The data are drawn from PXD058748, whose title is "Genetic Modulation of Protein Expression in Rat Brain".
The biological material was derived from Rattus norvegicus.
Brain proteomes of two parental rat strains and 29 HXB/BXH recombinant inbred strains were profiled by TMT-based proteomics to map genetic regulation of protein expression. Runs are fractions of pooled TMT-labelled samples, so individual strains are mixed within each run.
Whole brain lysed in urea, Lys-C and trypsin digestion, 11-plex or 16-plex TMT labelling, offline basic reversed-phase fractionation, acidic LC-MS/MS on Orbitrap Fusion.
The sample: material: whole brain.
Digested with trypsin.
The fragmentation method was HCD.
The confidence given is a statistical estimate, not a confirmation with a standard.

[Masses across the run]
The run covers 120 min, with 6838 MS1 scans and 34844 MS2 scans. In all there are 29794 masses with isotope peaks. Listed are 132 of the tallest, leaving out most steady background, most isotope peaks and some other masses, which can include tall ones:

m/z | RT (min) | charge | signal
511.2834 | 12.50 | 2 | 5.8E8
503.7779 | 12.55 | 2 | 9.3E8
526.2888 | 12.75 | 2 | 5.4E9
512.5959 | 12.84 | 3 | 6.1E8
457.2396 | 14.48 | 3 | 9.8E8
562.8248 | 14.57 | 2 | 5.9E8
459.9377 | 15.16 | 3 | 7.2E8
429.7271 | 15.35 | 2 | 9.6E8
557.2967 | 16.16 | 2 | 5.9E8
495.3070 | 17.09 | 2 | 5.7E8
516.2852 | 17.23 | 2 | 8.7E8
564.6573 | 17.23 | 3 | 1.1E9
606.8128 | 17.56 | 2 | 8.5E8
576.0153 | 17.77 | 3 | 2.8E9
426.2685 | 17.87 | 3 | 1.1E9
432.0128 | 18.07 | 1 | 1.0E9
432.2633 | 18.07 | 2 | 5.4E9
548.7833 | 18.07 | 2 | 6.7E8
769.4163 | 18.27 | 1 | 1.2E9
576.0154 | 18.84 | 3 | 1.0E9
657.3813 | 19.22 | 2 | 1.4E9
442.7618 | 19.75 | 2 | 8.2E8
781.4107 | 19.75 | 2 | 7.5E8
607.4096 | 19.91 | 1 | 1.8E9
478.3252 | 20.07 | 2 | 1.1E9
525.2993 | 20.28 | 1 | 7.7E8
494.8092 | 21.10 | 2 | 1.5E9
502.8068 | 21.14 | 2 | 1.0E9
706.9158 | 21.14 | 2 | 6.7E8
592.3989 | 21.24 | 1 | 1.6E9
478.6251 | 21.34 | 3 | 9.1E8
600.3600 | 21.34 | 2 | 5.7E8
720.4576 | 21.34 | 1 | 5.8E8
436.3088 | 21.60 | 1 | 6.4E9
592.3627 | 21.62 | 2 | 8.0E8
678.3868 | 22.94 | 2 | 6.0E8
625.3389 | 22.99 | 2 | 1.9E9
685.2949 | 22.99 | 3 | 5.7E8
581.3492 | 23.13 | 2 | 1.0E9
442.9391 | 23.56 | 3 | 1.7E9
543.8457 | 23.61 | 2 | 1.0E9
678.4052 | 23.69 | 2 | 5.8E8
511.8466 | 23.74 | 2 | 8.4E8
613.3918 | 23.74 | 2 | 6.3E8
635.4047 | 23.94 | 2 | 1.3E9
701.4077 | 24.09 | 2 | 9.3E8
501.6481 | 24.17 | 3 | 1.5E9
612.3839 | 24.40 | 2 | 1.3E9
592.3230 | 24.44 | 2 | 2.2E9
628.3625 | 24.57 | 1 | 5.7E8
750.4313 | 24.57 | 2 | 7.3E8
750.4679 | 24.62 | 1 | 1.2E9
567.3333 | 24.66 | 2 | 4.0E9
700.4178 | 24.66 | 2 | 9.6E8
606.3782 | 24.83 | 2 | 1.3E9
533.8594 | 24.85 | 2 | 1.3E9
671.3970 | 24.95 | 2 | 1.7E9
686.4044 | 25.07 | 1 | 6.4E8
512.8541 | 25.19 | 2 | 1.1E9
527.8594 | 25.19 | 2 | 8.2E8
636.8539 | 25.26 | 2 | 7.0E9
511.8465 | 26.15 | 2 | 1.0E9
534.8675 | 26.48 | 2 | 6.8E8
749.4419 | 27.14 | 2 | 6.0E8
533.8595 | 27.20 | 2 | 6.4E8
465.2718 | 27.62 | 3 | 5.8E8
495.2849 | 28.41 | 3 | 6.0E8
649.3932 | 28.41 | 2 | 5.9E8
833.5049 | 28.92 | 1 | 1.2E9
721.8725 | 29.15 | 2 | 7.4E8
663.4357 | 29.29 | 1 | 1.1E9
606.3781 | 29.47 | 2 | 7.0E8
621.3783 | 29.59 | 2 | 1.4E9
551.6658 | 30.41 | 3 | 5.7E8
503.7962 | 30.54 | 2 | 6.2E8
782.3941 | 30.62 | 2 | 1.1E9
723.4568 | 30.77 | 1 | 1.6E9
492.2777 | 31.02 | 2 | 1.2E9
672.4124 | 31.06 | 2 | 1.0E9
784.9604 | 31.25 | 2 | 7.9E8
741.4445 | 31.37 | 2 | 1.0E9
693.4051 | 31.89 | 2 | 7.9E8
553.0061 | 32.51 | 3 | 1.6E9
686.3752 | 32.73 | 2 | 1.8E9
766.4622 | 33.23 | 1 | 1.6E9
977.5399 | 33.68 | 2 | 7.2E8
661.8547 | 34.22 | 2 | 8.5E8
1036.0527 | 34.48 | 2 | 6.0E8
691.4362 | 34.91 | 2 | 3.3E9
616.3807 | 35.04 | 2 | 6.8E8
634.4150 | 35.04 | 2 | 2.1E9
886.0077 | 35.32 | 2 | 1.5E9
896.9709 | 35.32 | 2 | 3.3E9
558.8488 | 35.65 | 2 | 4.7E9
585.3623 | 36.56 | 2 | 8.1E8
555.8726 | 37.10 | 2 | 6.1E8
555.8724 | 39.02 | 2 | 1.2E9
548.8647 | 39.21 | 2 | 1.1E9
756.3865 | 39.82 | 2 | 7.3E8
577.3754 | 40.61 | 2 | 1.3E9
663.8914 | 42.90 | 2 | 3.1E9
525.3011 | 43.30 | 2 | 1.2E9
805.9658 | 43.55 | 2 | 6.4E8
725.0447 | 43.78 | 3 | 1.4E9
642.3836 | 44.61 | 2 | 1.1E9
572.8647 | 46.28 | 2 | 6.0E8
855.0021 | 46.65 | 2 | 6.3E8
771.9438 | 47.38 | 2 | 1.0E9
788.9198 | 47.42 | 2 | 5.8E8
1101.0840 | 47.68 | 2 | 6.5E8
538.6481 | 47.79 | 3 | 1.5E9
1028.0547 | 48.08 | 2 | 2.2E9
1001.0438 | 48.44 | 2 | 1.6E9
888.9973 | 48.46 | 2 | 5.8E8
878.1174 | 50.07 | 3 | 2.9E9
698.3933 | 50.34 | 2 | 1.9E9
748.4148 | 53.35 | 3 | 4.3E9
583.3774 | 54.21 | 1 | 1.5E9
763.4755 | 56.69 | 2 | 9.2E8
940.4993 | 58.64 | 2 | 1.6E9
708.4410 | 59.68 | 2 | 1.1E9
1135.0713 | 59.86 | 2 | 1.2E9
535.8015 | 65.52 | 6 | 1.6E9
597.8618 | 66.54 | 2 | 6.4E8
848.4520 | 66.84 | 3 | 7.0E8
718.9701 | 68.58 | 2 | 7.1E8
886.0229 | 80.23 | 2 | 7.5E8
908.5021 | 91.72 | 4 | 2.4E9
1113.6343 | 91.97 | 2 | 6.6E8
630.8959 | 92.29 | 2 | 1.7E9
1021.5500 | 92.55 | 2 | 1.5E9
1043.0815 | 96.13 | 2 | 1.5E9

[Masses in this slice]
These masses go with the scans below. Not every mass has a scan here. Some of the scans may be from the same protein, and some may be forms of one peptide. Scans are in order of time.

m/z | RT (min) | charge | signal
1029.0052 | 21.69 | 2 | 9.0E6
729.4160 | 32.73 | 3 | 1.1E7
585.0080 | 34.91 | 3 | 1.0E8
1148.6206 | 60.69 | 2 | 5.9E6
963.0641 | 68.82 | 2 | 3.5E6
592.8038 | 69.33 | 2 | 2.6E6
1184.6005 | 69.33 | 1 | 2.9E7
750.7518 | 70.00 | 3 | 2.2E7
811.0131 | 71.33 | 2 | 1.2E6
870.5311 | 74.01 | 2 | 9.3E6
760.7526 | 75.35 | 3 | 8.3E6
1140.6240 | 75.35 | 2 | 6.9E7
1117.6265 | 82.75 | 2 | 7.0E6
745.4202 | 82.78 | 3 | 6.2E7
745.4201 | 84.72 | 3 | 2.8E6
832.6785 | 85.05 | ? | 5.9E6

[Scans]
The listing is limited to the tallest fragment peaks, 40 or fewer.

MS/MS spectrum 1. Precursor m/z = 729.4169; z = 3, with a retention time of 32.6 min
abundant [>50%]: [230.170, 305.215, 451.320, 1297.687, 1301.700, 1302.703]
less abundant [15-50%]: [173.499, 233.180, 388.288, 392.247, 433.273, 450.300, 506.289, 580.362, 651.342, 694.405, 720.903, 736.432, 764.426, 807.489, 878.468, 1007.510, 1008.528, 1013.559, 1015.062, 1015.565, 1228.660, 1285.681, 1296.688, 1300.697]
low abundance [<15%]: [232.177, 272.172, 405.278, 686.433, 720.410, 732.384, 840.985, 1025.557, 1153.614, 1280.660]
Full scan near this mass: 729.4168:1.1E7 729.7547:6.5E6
Top hit: [+304.2071]-SNPEEEAELK[+304.2071]K[+304.2071] - 0.90
From: BAG family molecular chaperone regulator 1 (Bag1, B0K019)
Assignments: 305.22 tag ion | 392.25 b1 | 451.32 y1 | 506.29 b2 | 732.38 b4 | 840.99 y9++

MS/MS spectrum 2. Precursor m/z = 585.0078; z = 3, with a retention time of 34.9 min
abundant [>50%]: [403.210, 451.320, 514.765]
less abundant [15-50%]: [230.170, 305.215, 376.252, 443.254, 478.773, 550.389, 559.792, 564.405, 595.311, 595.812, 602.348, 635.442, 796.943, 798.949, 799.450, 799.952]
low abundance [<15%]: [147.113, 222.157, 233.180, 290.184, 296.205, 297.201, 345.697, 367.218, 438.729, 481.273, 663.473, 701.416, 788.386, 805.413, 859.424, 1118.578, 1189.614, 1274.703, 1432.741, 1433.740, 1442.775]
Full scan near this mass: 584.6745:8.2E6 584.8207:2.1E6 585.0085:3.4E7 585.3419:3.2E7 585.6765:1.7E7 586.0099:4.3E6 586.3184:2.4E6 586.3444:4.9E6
Top hit: [+304.2071]-NRDDALEAIK[+304.2071] - 0.99
From: Synergin gamma (Synrg, Q9JKC9)
Assignments: 305.22 tag ion | 345.70 b3++ | 403.21 b4++ | 438.73 b5++ | 451.32 y1 | 559.79 b7++ | 564.41 y2 | 595.31 b8++ | 595.81 b8++ isotope | 635.44 y3 | 788.39 b4-NH3 | 805.41 b4 | 859.42 b5-NH3 | 1118.58 b7 | 1189.61 b8

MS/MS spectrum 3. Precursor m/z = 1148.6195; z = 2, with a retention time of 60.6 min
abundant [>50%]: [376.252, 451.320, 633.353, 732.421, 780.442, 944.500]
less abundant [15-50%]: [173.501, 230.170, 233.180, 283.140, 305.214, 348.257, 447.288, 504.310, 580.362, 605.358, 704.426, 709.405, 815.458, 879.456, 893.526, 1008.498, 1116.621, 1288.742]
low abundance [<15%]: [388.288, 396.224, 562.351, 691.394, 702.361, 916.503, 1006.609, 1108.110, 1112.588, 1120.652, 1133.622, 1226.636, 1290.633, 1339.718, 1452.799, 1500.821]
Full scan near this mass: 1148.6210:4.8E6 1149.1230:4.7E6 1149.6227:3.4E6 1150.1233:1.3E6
Top hit: [+304.2071]-AAGEVM[+15.9949]EPANLLAEEK[+304.2071] - 0.99
From: V-type proton ATPase subunit D (Atp6v1d, A0A8I6A161)
Assignments: 283.14 int. PAN | 305.21 tag ion | 348.26 a1 | 376.25 b1 | 396.22 int. PANL | 447.29 b2 | 451.32 y1 | 504.31 b3 | 562.35 y2-H2O | 580.36 y2 | 605.36 a4 | 633.35 b4 | 691.39 y3-H2O | 704.43 a5 | 709.41 y3 | 732.42 b5 | 780.44 y4 | 815.46 b6-CH4SO | 879.46 b6 | 893.53 y5 | 944.50 b7-CH4SO | 1006.61 y6 | 1008.50 b7 | 1112.59 b9-CH4SO | 1116.62 precursor-CH4SO++ | 1120.65 y7 | 1226.64 b10-CH4SO | 1288.74 y9 | 1290.63 b10 | 1339.72 b11-CH4SO | 1452.80 b12-CH4SO | 1500.82 y11-CH4SO

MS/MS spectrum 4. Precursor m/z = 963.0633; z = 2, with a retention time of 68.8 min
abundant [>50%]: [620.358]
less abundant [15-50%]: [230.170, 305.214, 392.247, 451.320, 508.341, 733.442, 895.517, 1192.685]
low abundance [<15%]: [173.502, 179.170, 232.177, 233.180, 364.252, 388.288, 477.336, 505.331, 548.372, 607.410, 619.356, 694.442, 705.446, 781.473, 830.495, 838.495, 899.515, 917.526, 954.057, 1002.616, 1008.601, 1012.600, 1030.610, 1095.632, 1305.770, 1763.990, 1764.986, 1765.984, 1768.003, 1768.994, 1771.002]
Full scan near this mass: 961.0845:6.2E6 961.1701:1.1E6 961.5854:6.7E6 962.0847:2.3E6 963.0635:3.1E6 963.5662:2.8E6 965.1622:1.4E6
Top hit: [+304.2071]-SLDLPSIGGSSVGK[+304.2071] - 0.99
From: Synergin gamma (Synrg, Q9JKC9)
Assignments: 305.21 tag ion | 364.25 a1 | 392.25 b1 | 451.32 y1 | 477.34 a2 | 505.33 b2 | 508.34 y2 | 607.41 y3 | 620.36 b3 | 694.44 y4 | 705.45 a4 | 733.44 b4 | 781.47 y5 | 830.50 b5 | 838.50 y6 | 895.52 y7 | 899.52 b6-H2O | 917.53 b6 | 954.06 precursor-H2O++ | 1002.62 a7 | 1008.60 y8 | 1012.60 b7-H2O | 1030.61 b7 | 1095.63 y9 | 1192.69 y10 | 1305.77 y11

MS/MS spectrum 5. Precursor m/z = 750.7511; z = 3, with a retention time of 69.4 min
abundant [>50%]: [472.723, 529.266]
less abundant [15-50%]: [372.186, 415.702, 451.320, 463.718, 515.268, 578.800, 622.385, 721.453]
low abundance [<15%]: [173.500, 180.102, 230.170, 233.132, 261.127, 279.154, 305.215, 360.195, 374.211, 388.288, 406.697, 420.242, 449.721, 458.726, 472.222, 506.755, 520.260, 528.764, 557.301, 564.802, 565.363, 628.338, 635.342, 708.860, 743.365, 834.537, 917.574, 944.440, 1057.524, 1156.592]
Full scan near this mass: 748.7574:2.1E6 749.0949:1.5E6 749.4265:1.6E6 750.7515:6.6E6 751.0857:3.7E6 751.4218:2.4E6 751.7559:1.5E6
Top hit: [+304.2071]-DHADSNIVIM[+15.9949]LVGNK[+304.2071] - 0.99
From: Ras-related protein Rab-11A (Rab11a, P62494) (or a close relative)
Assignments: 233.13 int. IM[+15.9949]-CO | 261.13 int. IM[+15.9949] | 279.15 b2++ | 305.22 tag ion | 360.20 int. VIM[+15.9949] | 372.19 b4++ | 374.21 int. IM[+15.9949]L | 406.70 b5-H2O++ | 415.70 b5++ | 420.24 b1 | 451.32 y1 | 463.72 b6-H2O++ | 472.72 b6++ | 520.26 b7-H2O++ | 529.27 b7++ | 557.30 b2 | 565.36 y2 | 578.80 b8++ | 622.39 y3 | 628.34 b3 | 635.34 b9++ | 708.86 b10++ | 721.45 y4 | 743.37 b4 | 834.54 y5 | 917.57 y6-CH4SO | 944.44 b6 | 1057.52 b7 | 1156.59 b8

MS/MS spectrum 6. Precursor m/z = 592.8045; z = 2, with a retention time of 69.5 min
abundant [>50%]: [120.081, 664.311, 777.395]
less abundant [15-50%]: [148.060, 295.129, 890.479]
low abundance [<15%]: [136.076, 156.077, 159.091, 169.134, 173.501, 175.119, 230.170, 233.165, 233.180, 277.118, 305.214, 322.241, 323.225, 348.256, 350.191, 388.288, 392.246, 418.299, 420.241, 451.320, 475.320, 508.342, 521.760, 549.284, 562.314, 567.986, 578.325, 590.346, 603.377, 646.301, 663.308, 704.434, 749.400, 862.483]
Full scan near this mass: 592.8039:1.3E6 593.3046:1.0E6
Top hit: [+304.2071]-DEDLLFE - 0.85
From: V-type proton ATPase subunit D (Atp6v1d, A0A8I6A161)
Assignments: 120.08 Imm-F | 148.06 y1 | 277.12 y2-H2O | 295.13 y2 | 305.21 tag ion | 392.25 a1 | 420.24 b1 | 549.28 b2 | 646.30 b3-H2O | 664.31 b3 | 749.40 a4 | 777.40 b4 | 862.48 a5 | 890.48 b5

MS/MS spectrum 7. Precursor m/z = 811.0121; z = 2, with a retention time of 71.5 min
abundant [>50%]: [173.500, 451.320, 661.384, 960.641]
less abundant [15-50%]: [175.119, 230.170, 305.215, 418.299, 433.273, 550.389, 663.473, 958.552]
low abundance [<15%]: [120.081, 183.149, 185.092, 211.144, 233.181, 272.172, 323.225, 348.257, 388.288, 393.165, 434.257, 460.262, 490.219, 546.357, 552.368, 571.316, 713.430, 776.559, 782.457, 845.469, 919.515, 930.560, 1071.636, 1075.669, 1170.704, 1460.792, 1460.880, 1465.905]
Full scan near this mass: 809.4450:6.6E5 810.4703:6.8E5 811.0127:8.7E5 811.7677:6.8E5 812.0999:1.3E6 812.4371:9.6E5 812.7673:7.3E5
Top hit: [+304.2071]-QLDPSLLVK[+304.2071] - 0.99
From: Trinucleotide repeat containing adaptor 6A (Tnrc6a, A0A8I6GAR2)
Assignments: 185.09 int. PS | 305.22 tag ion | 433.27 b1 | 451.32 y1 | 546.36 b2 | 550.39 y2 | 661.38 b3 | 663.47 y3 | 776.56 y4 | 845.47 b5 | 930.56 a6 | 958.55 b6 | 960.64 y6 | 1071.64 b7 | 1075.67 y7 | 1170.70 b8

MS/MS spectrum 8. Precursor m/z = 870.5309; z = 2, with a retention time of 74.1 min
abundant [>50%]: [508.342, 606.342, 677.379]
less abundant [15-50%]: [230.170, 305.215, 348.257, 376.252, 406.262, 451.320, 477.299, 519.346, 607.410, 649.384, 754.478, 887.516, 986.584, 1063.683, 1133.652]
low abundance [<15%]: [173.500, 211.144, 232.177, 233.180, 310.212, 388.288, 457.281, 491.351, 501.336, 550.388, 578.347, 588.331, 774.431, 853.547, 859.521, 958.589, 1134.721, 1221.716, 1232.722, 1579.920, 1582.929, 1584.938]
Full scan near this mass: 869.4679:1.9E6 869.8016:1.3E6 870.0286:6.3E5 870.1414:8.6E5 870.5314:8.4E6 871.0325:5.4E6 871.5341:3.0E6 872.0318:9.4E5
Top hit: [+304.2071]-TIPVQAFEVK[+304.2071] - 0.90
From: Phosphatidylinositol 3,4,5-trisphosphate 5-phosphatase 2 (Inppl1, Q9WVR3)
Assignments: 305.22 tag ion | 406.26 b1 | 451.32 y1 | 491.35 a2 | 501.34 b2-H2O | 519.35 b2 | 550.39 y2 | 1221.72 y8

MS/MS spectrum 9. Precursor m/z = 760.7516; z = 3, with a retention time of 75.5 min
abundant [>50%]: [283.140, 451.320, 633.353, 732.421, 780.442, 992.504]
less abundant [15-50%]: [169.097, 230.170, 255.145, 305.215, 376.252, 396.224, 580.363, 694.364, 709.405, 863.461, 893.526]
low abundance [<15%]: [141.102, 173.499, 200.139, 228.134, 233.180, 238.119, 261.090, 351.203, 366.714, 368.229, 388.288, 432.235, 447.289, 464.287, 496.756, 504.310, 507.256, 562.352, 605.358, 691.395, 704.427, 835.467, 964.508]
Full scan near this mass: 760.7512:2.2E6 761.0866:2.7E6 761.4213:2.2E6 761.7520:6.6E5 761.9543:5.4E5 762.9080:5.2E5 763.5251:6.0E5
Against scan 3, this peptide measures about 15.99 Da lighter. Recurring here: that scan's b3, b4, b5, y1, y2, y3, y4 and y5. Shifted by that mass: that scan's b6 to 863.46, b7 to 992.50.
Top hit: [+304.2071]-AAGEVMEPANLLAEEK[+304.2071] - 0.99
From: V-type proton ATPase subunit D (Atp6v1d, A0A8I6A161)
Assignments: 141.10 int. PA-CO | 169.10 int. PA | 200.14 int. NL-CO | 228.13 int. NL | 261.09 int. ME | 283.14 int. PAN | 305.22 tag ion | 376.25 b1 | 396.22 int. PANL | 447.29 b2 | 451.32 y1 | 504.31 b3 | 562.35 y2-H2O | 580.36 y2 | 605.36 a4 | 633.35 b4 | 691.40 y3-H2O | 704.43 a5 | 709.41 y3 | 732.42 b5 | 780.44 y4 | 835.47 a6 | 863.46 b6 | 893.53 y5 | 964.51 a7 | 992.50 b7

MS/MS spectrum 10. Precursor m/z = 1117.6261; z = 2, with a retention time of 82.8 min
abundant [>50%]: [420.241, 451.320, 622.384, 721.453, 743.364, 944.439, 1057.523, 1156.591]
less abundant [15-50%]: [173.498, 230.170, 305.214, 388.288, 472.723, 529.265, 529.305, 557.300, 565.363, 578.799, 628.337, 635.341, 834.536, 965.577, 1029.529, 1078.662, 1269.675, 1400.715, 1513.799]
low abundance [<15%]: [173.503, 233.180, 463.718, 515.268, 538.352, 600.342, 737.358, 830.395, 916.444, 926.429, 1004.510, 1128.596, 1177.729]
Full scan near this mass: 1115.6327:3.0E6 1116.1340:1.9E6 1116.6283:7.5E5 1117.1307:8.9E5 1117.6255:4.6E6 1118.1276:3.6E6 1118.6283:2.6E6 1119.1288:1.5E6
Against scan 5, this peptide measures about 15.99 Da lighter. Recurring here: that scan's b8, b8++, b9++, y1, y2, y3, y4 and y5.
Top hit: [+304.2071]-DHADSNIVIMLVGNK[+304.2071] - 0.99
From: Ras-related protein Rab-11A (Rab11a, P62494) (or a close relative)
Assignments: 305.21 tag ion | 420.24 b1 | 451.32 y1 | 529.27 b7++ | 529.31 a2 | 557.30 b2 | 565.36 y2 | 578.80 b8++ | 600.34 a3 | 622.38 y3 | 628.34 b3 | 635.34 b9++ | 721.45 y4 | 743.36 b4 | 830.40 b5 | 834.54 y5 | 916.44 a6 | 926.43 b6-H2O | 944.44 b6 | 965.58 y6 | 1029.53 a7 | 1057.52 b7 | 1078.66 y7 | 1128.60 a8 | 1156.59 b8 | 1177.73 y8 | 1269.68 b9 | 1400.72 b10 | 1513.80 b11

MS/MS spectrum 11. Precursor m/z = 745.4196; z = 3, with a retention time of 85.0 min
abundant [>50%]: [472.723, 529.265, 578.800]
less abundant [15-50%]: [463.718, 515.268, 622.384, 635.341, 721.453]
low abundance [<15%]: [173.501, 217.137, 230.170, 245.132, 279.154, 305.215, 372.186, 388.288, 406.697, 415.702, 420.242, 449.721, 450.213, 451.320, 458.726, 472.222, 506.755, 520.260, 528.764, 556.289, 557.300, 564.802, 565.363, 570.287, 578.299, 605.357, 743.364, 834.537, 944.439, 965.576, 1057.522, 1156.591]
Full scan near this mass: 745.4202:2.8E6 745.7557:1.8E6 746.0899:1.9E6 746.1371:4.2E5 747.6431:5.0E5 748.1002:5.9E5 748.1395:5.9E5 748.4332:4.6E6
Same neutral mass as scan 10, at another charge, but 2 min later. The peaks in common include scan 10's b8++, b9++, y1, y2, y3, y4, y5 and y6.
Top hit: [+304.2071]-DHADSNIVIMLVGNK[+304.2071] - 0.99
From: Ras-related protein Rab-11A (Rab11a, P62494) (or a close relative)
Assignments: 217.14 int. IM-CO | 245.13 int. IM | 279.15 b2++ | 305.22 tag ion | 372.19 b4++ | 406.70 b5-H2O++ | 415.70 b5++ | 420.24 b1 | 451.32 y1 | 463.72 b6-H2O++ | 472.72 b6++ | 520.26 b7-H2O++ | 529.27 b7++ | 557.30 b2 | 565.36 y2 | 570.29 b8-NH3++ | 578.80 b8++ | 605.36 y3-NH3 | 622.38 y3 | 635.34 b9++ | 721.45 y4 | 743.36 b4 | 834.54 y5 | 944.44 b6 | 965.58 y6 | 1057.52 b7 | 1156.59 b8

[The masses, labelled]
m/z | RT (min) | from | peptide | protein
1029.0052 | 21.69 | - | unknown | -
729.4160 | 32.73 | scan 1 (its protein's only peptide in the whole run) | [+304.2071]-SNPEEEAELK[+304.2071]K[+304.2071] | Bag1 (rests on one peptide)
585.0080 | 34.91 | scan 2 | [+304.2071]-NRDDALEAIK[+304.2071] | Synrg
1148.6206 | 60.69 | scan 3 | [+304.2071]-AAGEVM[+15.9949]EPANLLAEEK[+304.2071] | Atp6v1d
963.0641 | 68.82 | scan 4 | [+304.2071]-SLDLPSIGGSSVGK[+304.2071] | Synrg
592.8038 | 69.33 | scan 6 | [+304.2071]-DEDLLFE | Atp6v1d
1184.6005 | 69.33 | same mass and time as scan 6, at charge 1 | [+304.2071]-DEDLLFE | Atp6v1d
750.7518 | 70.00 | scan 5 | [+304.2071]-DHADSNIVIM[+15.9949]LVGNK[+304.2071] | Rab11a (or a close relative)
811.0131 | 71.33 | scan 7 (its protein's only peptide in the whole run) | [+304.2071]-QLDPSLLVK[+304.2071] | Tnrc6a (rests on one peptide)
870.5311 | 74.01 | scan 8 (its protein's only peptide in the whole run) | [+304.2071]-TIPVQAFEVK[+304.2071] | Inppl1 (rests on one peptide)
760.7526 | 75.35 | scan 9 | [+304.2071]-AAGEVMEPANLLAEEK[+304.2071] | Atp6v1d
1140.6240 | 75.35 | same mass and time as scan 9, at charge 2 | [+304.2071]-AAGEVMEPANLLAEEK[+304.2071] | Atp6v1d
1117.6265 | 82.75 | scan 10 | [+304.2071]-DHADSNIVIMLVGNK[+304.2071] | Rab11a (or a close relative)
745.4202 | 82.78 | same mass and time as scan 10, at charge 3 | [+304.2071]-DHADSNIVIMLVGNK[+304.2071] | Rab11a (or a close relative)
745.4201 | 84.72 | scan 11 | [+304.2071]-DHADSNIVIMLVGNK[+304.2071] | Rab11a (or a close relative)
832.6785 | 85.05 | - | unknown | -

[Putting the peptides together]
- Scans 2 and 4: 2 peptides of Synergin gamma (Synrg, Q9JKC9). These scans cover residues 161-170 and 904-917 of its 1329 residues.
- Scans 3, 6 and 9: 2 peptides of V-type proton ATPase subunit D (Atp6v1d, A0A8I6A161). These scans cover residues 225-247 of its 247 residues.